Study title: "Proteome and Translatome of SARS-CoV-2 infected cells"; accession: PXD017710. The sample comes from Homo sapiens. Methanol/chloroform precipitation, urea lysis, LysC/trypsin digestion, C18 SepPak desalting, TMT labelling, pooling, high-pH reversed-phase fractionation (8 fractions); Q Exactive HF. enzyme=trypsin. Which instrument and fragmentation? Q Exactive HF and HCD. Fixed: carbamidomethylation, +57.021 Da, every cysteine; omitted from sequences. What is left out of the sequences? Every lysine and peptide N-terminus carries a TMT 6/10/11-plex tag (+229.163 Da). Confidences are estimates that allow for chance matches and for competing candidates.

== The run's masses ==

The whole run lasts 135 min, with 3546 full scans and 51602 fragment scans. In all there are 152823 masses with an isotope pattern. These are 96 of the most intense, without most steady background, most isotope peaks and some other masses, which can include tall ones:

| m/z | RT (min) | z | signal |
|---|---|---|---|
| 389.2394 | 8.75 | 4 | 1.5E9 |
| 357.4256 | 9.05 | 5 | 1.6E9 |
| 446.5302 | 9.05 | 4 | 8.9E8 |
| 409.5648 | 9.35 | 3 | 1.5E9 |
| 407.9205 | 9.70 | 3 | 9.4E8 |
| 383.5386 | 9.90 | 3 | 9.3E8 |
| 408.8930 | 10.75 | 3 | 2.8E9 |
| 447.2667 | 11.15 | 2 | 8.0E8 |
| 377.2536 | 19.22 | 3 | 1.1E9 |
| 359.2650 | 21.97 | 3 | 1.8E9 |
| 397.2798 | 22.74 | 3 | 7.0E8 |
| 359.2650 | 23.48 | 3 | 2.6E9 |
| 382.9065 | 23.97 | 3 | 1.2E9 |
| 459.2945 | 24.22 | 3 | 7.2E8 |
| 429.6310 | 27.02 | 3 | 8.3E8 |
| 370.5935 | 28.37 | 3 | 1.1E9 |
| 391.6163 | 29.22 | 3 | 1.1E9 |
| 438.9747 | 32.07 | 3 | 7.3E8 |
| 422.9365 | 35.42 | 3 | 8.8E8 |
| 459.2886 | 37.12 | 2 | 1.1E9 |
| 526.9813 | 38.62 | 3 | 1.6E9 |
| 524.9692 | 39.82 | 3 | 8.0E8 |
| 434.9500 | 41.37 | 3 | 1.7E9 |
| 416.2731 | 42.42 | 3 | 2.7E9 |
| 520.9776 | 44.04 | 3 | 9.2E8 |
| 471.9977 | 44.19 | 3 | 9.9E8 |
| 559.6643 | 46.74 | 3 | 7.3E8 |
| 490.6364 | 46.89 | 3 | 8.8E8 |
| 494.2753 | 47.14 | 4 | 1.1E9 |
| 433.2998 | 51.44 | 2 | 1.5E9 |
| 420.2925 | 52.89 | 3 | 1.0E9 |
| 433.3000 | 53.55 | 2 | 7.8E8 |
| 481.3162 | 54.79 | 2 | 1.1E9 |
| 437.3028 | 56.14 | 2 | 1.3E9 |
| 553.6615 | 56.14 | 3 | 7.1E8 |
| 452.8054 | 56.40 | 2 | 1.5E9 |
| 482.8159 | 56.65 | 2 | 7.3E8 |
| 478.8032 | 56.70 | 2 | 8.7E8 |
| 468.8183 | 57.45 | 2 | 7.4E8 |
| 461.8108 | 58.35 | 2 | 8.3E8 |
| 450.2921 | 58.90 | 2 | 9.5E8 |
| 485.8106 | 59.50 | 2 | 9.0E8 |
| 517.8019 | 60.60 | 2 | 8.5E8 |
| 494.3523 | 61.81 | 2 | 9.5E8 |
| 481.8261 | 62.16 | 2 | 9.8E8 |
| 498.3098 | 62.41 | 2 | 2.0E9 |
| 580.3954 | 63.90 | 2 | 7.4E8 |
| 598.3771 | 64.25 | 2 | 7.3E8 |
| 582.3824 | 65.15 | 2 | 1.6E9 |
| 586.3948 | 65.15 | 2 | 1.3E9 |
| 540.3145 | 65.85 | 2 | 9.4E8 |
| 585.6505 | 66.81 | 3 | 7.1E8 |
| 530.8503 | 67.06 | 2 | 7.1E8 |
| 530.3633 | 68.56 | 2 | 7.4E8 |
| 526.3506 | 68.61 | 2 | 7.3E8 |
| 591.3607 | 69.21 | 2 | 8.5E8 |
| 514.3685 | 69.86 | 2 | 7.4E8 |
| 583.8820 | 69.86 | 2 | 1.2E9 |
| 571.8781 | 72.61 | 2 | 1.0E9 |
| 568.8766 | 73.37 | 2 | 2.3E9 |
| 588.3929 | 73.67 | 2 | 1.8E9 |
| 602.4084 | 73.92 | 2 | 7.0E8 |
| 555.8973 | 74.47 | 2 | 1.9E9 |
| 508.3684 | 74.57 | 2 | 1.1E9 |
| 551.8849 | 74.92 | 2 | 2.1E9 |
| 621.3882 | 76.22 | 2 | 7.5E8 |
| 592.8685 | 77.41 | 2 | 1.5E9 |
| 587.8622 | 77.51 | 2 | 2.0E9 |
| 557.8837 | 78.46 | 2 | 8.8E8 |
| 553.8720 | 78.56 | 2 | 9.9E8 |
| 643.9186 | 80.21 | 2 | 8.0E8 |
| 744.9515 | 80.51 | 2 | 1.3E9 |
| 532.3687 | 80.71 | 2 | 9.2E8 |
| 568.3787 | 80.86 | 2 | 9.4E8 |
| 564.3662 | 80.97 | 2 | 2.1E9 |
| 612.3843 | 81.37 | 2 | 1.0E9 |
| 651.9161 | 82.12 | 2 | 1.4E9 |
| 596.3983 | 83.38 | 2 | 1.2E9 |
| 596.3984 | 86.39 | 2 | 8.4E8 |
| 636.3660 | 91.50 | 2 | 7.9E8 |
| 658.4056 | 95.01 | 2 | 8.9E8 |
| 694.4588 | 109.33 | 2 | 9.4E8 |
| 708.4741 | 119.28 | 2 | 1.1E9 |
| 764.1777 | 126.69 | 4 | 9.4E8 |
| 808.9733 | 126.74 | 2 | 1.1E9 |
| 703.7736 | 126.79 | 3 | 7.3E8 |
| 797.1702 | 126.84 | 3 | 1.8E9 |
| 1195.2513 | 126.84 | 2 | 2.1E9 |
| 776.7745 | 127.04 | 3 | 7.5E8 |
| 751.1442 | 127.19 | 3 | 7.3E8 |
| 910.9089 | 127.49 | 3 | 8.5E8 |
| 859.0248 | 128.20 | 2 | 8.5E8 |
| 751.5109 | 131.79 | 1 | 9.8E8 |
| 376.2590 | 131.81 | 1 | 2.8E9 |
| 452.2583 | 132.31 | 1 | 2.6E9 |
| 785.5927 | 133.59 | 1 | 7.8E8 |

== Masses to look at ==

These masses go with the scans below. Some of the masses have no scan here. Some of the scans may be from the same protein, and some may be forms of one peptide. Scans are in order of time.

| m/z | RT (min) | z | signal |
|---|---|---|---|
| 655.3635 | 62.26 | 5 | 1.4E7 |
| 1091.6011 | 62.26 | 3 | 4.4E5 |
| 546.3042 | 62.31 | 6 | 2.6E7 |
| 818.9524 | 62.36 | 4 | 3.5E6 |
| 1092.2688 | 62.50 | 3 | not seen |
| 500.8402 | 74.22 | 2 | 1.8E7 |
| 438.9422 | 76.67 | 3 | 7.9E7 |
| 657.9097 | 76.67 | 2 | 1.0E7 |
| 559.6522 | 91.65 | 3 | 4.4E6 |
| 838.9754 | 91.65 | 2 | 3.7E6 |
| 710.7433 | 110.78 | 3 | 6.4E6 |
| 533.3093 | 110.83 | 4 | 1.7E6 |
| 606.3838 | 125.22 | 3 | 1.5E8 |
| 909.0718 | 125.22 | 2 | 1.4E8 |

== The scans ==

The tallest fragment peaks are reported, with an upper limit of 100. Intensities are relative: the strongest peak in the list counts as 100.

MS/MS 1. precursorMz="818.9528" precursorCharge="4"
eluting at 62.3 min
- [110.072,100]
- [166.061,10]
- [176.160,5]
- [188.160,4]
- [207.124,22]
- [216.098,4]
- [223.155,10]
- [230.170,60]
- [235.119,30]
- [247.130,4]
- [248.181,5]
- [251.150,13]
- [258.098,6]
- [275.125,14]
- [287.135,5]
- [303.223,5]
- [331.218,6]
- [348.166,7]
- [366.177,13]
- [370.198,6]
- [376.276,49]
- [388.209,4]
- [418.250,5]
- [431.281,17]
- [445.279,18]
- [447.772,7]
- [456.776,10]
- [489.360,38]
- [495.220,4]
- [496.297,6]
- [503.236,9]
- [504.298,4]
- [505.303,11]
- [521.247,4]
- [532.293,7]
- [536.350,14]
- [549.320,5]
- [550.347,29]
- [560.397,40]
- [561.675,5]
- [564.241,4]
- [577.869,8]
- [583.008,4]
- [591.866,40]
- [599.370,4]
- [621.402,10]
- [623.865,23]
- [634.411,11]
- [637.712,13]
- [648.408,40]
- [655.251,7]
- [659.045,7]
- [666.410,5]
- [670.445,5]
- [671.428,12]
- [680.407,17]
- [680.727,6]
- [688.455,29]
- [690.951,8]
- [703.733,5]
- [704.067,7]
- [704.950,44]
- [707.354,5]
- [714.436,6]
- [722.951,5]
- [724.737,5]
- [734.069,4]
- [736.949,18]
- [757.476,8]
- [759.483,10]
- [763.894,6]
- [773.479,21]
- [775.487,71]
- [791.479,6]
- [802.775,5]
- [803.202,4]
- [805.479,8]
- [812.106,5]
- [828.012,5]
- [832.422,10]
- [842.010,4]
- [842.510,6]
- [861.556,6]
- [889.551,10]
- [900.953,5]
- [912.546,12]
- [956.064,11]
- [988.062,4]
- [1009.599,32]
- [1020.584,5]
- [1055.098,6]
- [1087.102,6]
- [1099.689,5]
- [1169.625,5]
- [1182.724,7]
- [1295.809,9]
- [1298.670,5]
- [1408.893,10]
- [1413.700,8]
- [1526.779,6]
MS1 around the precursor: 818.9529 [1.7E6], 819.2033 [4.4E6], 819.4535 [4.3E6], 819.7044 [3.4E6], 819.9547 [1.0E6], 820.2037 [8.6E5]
Marked peaks: y1 +K at 376.276, y2 +L at 489.360, y3 +A at 560.397, y4 +Q at 688.455, y5 +S at 775.487, y6 +H at 912.546, y6^2+ at 456.776, y7 +P at 1009.599, y7^2+ at 505.303, y8 +C at 1169.625, y9 +E at 1298.670, y10 +D at 1413.700, y10^2+ at 707.354, y11 +L at 1526.779, y11^2+ at 763.894, y12^2+ +H at 832.422, y13^2+ +H at 900.953, b1 +T at 331.218, b2 +S at 418.250, b3 +N at 532.293, b4 +K at 889.551, b4^2+ at 445.279, b6 +PL at 1099.689, b6^2+ at 550.347, b7^2+ +M[+15.9949] at 623.865, b8^2+ +I at 680.407, b9^2+ +I at 736.949, b10^2+ +H at 805.479, b11^3+ +H at 583.008, b13^2+ +LD at 988.062, b13^3+ at 659.045, y4-18 at 670.445, y4-17 at 671.428, y5-18 at 757.476, y6-18^2+ at 447.772, y7-18^2+ at 496.297, b7-64 at 1182.724, b8-64 at 1295.809, b9-64 at 1408.893, a1 at 303.223, a3 at 504.298, a4 at 861.556, PH-28 internal at 207.124, SQ internal at 216.098, IH-28 internal at 223.155, PH internal at 235.119, HH-28 internal at 247.130, IH internal at 251.150, HH internal at 275.125, SQA internal at 287.135, HLD internal at 366.177, IHH internal at 388.209, HLDE internal at 495.220, HHLD internal at 503.236, PHSQA internal at 521.247, immonium H at 110.072, cleaved tag at 230.170
Suggested sequence: TSNKPLM[+15.9949]IIHHLDECPHSQALK
Match probability: 99%
Other possibilities: nothing close
Source protein: Anterior gradient protein 2 homolog (AGR2, O95994)

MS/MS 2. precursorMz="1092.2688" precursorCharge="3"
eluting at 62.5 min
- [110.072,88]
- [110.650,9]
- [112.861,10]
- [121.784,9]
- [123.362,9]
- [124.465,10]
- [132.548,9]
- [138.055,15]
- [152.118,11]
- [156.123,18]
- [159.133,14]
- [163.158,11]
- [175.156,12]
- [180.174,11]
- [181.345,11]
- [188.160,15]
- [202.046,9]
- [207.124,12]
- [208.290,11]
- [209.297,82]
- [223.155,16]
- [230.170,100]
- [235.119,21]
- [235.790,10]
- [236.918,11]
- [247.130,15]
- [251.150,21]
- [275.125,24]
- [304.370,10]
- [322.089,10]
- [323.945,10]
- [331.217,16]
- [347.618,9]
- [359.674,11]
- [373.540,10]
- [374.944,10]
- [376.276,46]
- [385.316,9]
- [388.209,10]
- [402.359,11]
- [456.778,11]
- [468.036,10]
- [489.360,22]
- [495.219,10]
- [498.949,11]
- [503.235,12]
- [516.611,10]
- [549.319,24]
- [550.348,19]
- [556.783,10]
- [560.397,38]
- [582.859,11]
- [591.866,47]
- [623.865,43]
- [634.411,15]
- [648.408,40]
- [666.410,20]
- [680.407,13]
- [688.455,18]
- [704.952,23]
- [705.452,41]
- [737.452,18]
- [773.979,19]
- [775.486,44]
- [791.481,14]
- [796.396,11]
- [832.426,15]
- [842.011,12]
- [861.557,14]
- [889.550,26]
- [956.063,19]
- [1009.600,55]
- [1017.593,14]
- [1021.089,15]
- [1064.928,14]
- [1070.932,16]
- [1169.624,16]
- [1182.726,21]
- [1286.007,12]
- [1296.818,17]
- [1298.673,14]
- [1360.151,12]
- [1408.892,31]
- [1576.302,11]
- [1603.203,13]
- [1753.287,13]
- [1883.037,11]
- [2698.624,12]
Marked peaks: y1 +K at 376.276, y2 +L at 489.360, y3 +A at 560.397, y4 +Q at 688.455, y5 +S at 775.486, y6^2+ +H at 456.778, y7 +P at 1009.600, y8 +C at 1169.624, y9 +E at 1298.673, y12^2+ +HLD at 832.426, b1 +T at 331.217, b4 +SNK at 889.550, b6^2+ +PL at 550.348, b7^2+ +M[+15.9949] at 623.865, b8^2+ +I at 680.407, b7-64 at 1182.726, b9-64 at 1408.892, a4 at 861.557, IHH internal at 388.209, HLDE internal at 495.219, HHLD internal at 503.235, immonium H at 110.072, cleaved tag at 230.170
Suggested sequence: TSNKPLM[+15.9949]IIHHLDECPHSQALK picked at isotope +2
Match probability: 99%
Other possibilities: nothing close
Source protein: Anterior gradient protein 2 homolog (AGR2, O95994)

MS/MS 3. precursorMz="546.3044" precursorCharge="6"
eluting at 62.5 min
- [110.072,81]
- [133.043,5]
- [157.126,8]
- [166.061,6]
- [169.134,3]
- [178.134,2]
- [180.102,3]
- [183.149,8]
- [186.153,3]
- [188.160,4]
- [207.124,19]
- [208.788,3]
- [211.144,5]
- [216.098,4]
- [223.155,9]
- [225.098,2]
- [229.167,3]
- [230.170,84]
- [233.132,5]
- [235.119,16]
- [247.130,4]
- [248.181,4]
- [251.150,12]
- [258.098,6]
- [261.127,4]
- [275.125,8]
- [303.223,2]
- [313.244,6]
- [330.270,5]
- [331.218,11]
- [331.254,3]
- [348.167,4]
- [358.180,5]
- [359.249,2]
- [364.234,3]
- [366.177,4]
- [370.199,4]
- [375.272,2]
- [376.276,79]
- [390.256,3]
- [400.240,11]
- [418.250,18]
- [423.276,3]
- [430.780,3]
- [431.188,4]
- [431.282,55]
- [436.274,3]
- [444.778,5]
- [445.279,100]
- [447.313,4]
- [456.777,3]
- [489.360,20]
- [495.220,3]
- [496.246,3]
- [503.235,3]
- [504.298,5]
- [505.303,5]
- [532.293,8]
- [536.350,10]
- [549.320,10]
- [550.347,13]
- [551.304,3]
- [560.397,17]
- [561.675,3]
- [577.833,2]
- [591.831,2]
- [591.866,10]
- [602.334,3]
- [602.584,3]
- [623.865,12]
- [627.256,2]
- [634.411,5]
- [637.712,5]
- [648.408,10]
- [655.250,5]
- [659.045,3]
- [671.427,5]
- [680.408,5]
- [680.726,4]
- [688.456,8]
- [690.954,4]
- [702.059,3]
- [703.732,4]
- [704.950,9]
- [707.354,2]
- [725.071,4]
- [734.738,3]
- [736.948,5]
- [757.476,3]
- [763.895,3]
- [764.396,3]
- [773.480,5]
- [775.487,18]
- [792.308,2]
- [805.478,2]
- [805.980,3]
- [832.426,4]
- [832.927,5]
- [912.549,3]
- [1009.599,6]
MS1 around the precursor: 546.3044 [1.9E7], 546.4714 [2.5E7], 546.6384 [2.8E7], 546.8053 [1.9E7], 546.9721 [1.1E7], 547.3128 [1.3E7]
Same neutral mass as scan 1, at another charge and at about the same time. Shared peaks include scan 1's y5, y6, y6^2+, y7, y7^2+, y10^2+, y11^2+ and y12^2+.
Marked peaks: y1 +K at 376.276, y2 +L at 489.360, y3 +A at 560.397, y4 +Q at 688.456, y5 +S at 775.487, y6 +H at 912.549, y6^2+ at 456.777, y7 +P at 1009.599, y7^2+ at 505.303, y10^2+ +DEC at 707.354, y11^2+ +L at 763.895, y12^2+ +H at 832.426, b1 +T at 331.218, b2 +S at 418.250, b3 +N at 532.293, b4^2+ +K at 445.279, b6^2+ +PL at 550.347, b7^2+ +M[+15.9949] at 623.865, b8^2+ +I at 680.408, b9^2+ +I at 736.948, b10^2+ +H at 805.478, b13^3+ +HLD at 659.045, b14^3+ +E at 702.059, y1-17 at 359.249, y4-17 at 671.427, y5-18 at 757.476, b2-18 at 400.240, b4-18^2+ at 436.274, a1 at 303.223, a2 at 390.256, a3 at 504.298, PL-28 internal at 183.149, PH-28 internal at 207.124, PL internal at 211.144, SQ internal at 216.098, IH-28 internal at 223.155, HS internal at 225.098, LM[+15.9949]-28 internal at 233.132, PH internal at 235.119, HH-28 internal at 247.130, IH internal at 251.150, LM[+15.9949] internal at 261.127, HH internal at 275.125, PLM[+15.9949] internal at 358.180, IIH internal at 364.234, HLD internal at 366.177, HLDE internal at 495.220, HHLD internal at 503.235, immonium H at 110.072, immonium C(cam) at 133.043, cleaved tag at 230.170, y11^2+ M+1 at 764.396, b10^2+ M+1 at 805.980, y12^2+ M+1 at 832.927
Suggested sequence: TSNKPLM[+15.9949]IIHHLDECPHSQALK
Match probability: 99%
Other possibilities: nothing close
Source protein: Anterior gradient protein 2 homolog (AGR2, O95994)

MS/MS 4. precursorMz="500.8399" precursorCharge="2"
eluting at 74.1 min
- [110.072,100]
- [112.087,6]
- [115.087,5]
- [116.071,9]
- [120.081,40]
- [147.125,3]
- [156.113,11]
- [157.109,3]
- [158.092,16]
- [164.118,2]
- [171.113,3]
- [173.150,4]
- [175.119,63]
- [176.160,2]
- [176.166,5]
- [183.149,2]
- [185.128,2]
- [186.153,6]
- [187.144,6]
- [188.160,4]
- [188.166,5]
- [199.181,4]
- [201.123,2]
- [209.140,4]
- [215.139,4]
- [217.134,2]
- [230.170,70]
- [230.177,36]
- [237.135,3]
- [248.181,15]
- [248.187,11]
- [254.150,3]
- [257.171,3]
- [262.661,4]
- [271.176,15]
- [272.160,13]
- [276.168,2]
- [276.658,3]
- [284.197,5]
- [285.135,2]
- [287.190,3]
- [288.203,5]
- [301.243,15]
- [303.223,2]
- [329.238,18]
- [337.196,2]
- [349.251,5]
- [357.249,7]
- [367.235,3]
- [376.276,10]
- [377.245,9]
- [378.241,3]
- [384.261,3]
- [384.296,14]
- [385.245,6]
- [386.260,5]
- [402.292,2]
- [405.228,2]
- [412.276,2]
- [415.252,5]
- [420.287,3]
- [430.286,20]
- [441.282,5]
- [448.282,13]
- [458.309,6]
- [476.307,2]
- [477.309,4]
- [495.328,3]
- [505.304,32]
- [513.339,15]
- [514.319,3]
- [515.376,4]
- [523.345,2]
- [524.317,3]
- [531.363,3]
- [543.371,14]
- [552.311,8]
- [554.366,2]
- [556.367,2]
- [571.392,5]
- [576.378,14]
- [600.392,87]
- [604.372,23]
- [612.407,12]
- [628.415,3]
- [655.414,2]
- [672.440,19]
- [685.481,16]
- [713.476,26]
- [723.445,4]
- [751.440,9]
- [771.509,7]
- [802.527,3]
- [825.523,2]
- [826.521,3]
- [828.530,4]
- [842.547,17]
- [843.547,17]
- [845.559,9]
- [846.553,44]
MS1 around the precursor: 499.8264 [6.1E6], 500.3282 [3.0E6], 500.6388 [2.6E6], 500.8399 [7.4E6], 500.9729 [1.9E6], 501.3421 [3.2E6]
Marked peaks: y1 +R at 175.119, y2 +I at 288.203, y4 +GL at 458.309, y5 +L at 571.392, y6 +T at 672.440, b1 +V at 329.238, b2 +T at 430.286, b3 +L at 543.371, b4 +G at 600.392, b5 +L at 713.476, y1-18 at 157.109, y1-17 at 158.092, y2-17 at 271.176, y3-17 at 384.261, y4-17 at 441.282, y5-17 at 554.366, y6-17 at 655.414, b2-18 at 412.276, a1 at 301.243, a2 at 402.292, a3 at 515.376, a5 at 685.481, TLG-18 internal at 254.150, TLG internal at 272.160, LGL internal at 284.197, TLGL internal at 385.245, immonium R-17 at 112.087, cleaved tag at 230.170
Suggested sequence: VTLGLIR
Match probability: 99%
Other possibilities: nothing close
Source protein: Exosome complex component RRP40 (EXOSC3, Q9NQT5)

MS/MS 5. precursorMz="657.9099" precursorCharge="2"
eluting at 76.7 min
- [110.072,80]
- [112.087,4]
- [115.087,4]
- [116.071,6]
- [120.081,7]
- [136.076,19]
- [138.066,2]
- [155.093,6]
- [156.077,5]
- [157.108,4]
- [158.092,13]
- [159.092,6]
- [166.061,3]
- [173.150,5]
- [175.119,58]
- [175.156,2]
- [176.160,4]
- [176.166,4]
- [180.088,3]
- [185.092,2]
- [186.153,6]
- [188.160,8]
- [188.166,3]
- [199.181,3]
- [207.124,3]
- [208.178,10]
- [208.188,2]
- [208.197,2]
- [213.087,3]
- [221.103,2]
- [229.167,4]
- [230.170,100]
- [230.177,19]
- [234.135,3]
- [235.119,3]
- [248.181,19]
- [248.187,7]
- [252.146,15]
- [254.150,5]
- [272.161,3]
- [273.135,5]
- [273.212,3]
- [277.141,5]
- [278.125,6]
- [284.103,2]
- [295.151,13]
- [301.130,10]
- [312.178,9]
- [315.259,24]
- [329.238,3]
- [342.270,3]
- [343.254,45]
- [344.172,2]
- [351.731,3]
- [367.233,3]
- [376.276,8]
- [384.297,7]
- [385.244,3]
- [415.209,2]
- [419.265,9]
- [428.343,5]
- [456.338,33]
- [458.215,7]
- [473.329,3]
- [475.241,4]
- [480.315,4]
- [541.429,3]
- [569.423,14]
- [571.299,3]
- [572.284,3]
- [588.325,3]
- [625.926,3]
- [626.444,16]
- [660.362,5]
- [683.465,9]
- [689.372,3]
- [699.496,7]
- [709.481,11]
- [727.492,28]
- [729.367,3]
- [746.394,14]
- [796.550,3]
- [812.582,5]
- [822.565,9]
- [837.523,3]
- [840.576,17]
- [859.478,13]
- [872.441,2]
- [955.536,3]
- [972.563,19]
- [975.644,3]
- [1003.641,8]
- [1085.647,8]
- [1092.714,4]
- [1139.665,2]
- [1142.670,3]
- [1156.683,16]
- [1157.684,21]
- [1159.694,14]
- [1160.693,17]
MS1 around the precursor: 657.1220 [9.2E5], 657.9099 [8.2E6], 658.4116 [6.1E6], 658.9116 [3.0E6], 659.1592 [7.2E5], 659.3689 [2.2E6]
Marked peaks: y1 +R at 175.119, y2 +H at 312.178, y3 +Y at 475.241, y4 +L at 588.325, y5 +T at 689.372, y6 +G at 746.394, y7 +I at 859.478, y8 +L at 972.563, b1 +L at 343.254, b2 +L at 456.338, b3 +I at 569.423, b4 +G at 626.444, b5 +T at 727.492, b6 +L at 840.576, b7 +Y at 1003.641, y1-18 at 157.108, y1-17 at 158.092, y2-17 at 295.151, y3-17 at 458.215, y4-17 at 571.299, y6-17 at 729.367, y8-17 at 955.536, b5-18 at 709.481, b6-18 at 822.565, a1 at 315.259, a2 at 428.343, a3 at 541.429, a5 at 699.496, a6 at 812.582, a7 at 975.644, IGT-18 internal at 254.150, IGT internal at 272.161, YH-28 internal at 273.135, YH internal at 301.130, LIGT internal at 385.244, immonium H at 110.072, immonium R-17 at 112.087, immonium Y at 136.076, cleaved tag at 230.170
Suggested sequence: LLIGTLYHR
Match probability: 99%
Other possibilities: nothing close
Source protein: Serum paraoxonase/arylesterase 2 (PON2, Q15165)

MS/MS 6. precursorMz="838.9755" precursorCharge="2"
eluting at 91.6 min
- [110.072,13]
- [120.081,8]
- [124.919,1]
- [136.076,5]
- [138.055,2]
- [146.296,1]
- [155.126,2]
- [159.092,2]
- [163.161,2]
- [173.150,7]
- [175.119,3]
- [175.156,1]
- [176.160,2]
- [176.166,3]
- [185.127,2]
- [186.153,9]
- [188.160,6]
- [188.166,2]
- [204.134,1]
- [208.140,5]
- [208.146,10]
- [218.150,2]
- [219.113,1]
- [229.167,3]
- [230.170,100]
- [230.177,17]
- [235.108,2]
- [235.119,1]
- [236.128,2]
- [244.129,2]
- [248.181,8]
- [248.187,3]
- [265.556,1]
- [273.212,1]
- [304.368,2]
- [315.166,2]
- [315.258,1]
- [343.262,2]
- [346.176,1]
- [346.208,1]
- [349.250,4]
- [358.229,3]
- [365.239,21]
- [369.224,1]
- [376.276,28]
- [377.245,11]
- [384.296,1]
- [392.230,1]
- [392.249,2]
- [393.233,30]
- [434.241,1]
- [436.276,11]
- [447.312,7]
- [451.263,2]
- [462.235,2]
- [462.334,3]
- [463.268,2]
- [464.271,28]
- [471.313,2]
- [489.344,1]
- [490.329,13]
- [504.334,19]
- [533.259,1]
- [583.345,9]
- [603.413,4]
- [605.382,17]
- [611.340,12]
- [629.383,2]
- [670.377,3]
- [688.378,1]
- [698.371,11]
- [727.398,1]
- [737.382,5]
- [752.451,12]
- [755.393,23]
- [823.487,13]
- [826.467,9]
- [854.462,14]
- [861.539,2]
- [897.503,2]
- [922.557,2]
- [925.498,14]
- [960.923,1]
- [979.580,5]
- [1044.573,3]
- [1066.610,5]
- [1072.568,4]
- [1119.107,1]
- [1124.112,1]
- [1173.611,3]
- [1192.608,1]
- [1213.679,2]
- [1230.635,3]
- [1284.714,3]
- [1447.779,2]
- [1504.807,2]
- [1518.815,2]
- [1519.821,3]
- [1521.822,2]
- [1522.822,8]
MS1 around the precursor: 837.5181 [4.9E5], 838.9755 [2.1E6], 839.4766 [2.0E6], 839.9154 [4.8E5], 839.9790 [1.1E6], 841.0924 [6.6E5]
Marked peaks: y1 +K at 376.276, y2 +A at 447.312, y3 +G at 504.334, y4 +T at 605.382, y5 +F at 752.451, y6 +A at 823.487, y7 +V at 922.557, y8 +G at 979.580, y9 +S at 1066.610, y10 +F at 1213.679, y11 +A at 1284.714, b1 +Y at 393.233, b2 +A at 464.271, b3 +F at 611.340, b4 +S at 698.371, b5 +G at 755.393, b6 +V at 854.462, b7 +A at 925.498, b8 +F at 1072.568, b9 +T at 1173.611, b10 +G at 1230.635, b5-18 at 737.382, a1 at 365.239, a2 at 436.276, a3 at 583.345, a4 at 670.377, a5 at 727.398, a6 at 826.467, a7 at 897.503, a8 at 1044.573, AF internal at 219.113, FS internal at 235.108, SGV internal at 244.129, SGVA internal at 315.166, immonium F at 120.081, immonium Y at 136.076, cleaved tag at 230.170
Suggested sequence: YAFSGVAFTGAK
Match probability: 99%
Other possibilities: nothing close
Source protein: Thymidylate kinase (DTYMK, P23919)

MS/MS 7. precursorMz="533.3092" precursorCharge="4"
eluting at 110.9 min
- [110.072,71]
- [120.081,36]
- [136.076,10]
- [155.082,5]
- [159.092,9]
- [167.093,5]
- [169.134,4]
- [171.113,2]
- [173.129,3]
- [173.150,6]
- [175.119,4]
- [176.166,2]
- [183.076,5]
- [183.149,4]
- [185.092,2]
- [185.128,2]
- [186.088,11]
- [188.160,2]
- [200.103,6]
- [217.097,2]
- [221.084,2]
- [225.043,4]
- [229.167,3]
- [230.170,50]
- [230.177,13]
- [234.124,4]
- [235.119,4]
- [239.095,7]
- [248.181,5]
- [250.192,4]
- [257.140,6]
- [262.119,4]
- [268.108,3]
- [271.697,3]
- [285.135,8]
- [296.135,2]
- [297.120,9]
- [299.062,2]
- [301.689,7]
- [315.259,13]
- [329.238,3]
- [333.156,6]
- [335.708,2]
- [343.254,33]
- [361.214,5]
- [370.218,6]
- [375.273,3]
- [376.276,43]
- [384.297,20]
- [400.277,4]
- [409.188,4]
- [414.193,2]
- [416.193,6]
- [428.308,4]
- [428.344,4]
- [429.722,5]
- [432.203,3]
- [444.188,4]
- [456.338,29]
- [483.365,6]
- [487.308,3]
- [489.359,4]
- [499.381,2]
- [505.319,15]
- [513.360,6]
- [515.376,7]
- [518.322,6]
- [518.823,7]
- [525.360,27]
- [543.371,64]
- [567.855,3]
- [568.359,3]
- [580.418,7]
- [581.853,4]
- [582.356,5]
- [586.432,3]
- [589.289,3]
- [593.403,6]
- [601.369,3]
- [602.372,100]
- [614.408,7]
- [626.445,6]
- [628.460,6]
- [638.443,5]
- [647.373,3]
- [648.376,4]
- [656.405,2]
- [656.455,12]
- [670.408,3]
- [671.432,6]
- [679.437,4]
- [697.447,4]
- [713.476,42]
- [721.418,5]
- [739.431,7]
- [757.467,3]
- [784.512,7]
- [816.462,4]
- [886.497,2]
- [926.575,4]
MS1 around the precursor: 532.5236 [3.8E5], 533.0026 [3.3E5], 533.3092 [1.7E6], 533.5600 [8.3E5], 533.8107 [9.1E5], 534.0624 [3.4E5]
Marked peaks: y1 +K at 376.276, y2 +E at 505.319, y3 +P at 602.372, y3^2+ at 301.689, y4 +H at 739.431, y4^2+ at 370.218, y5 +F at 886.497, b1 +L at 343.254, b2 +L at 456.338, b3 +S at 543.371, b4 +L at 656.455, b5 +G at 713.476, b6 +A at 784.512, y2-18 at 487.308, y4-18 at 721.418, y4-18^2+ at 361.214, b3-18 at 525.360, b4-18 at 638.443, a1 at 315.259, a2 at 428.344, a3 at 515.376, a4 at 628.460, LG internal at 171.113, AN internal at 186.088, AQ internal at 200.103, NF-28 internal at 234.124, HP internal at 235.119, FH-28 internal at 257.140, NF internal at 262.119, FH internal at 285.135, ANF internal at 333.156, NFF internal at 409.188, FFH internal at 432.203, immonium H at 110.072, immonium F at 120.081, cleaved tag at 230.170
Suggested sequence: LLSLGAQANFFHPEK
Match probability: 99%
Other possibilities: nothing close
Source protein: ARF GTPase-activating protein GIT1 (GIT1, Q9Y2X7) (or a close relative)

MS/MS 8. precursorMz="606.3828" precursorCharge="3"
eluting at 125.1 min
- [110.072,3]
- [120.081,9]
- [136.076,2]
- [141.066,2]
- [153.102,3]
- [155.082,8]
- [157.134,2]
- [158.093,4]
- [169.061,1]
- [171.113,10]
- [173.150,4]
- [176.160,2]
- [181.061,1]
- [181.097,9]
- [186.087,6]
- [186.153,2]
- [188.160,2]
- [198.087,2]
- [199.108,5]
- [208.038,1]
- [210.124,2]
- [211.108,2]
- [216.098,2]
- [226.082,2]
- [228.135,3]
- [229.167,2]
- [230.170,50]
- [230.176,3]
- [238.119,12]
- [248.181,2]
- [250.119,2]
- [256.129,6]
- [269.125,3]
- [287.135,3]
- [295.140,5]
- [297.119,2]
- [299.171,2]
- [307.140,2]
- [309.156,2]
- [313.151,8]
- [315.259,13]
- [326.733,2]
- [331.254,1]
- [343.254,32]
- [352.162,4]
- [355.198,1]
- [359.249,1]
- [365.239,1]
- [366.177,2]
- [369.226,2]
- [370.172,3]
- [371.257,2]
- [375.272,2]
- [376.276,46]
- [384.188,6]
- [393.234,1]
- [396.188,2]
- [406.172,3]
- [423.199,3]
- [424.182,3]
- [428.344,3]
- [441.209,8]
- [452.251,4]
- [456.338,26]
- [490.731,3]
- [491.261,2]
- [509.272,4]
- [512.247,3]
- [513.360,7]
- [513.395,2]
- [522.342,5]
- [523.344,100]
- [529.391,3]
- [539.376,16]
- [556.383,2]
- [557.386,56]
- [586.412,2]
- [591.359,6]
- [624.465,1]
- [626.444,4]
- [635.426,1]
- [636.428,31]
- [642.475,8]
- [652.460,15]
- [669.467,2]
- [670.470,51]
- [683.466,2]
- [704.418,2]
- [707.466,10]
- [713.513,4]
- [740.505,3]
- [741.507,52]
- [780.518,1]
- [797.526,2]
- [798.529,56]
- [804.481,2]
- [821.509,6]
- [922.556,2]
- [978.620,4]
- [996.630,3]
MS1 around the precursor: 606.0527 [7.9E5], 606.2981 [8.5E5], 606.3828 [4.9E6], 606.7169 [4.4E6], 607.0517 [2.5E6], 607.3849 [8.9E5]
Marked peaks: y1 +K at 376.276, y2 +F at 523.344, y3 +I at 636.428, y4 +A at 707.466, y5 +N at 821.509, y6 +T at 922.556, b1 +I at 343.254, b2 +I at 456.338, b3 +T at 557.386, b4 +L at 670.470, b5 +A at 741.507, b6 +G at 798.529, b8 +PT at 996.630, y1-17 at 359.249, y5-17 at 804.481, b3-18 at 539.376, b4-18 at 652.460, b6-18 at 780.518, b8-18 at 978.620, a1 at 315.259, a2 at 428.344, a3 at 529.391, a4 at 642.475, a5 at 713.513, GP internal at 155.082, NA-28 internal at 158.093, PT-28 internal at 171.113, PT-18 internal at 181.097, NA internal at 186.087, TN-18 internal at 198.087, PT internal at 199.108, TN internal at 216.098, GPT-18 internal at 238.119, GPT internal at 256.129, TNA-18 internal at 269.125, TNA internal at 287.135, PTN-18 internal at 295.140, NAI internal at 299.171, PTN internal at 313.151, GPTN internal at 370.172, PTNA internal at 384.188, immonium F at 120.081, cleaved tag at 230.170
Suggested sequence: IITLAGPTNAIFK
Match probability: 99%
Other possibilities: nothing close
Source protein: Poly(rC)-binding protein 2 (PCBP2, Q15366)

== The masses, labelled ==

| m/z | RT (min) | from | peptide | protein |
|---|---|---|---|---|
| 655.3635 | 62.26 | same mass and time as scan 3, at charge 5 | TSNKPLM[+15.9949]IIHHLDECPHSQALK | AGR2 |
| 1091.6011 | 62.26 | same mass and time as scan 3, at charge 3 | TSNKPLM[+15.9949]IIHHLDECPHSQALK | AGR2 |
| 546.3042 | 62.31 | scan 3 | TSNKPLM[+15.9949]IIHHLDECPHSQALK | AGR2 |
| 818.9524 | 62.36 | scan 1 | TSNKPLM[+15.9949]IIHHLDECPHSQALK | AGR2 |
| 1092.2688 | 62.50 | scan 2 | TSNKPLM[+15.9949]IIHHLDECPHSQALK picked at isotope +2 | AGR2 |
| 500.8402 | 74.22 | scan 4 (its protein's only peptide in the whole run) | VTLGLIR | EXOSC3 (rests on one peptide) |
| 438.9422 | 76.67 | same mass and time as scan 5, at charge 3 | LLIGTLYHR | PON2 |
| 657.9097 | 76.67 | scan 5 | LLIGTLYHR | PON2 |
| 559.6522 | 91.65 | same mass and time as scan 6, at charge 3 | YAFSGVAFTGAK | DTYMK |
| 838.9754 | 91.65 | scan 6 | YAFSGVAFTGAK | DTYMK |
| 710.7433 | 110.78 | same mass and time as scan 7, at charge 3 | LLSLGAQANFFHPEK | GIT1 (or a close relative) |
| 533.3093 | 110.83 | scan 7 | LLSLGAQANFFHPEK | GIT1 (or a close relative) |
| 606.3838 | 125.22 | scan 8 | IITLAGPTNAIFK | PCBP2 |
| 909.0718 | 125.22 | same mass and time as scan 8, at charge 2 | IITLAGPTNAIFK | PCBP2 |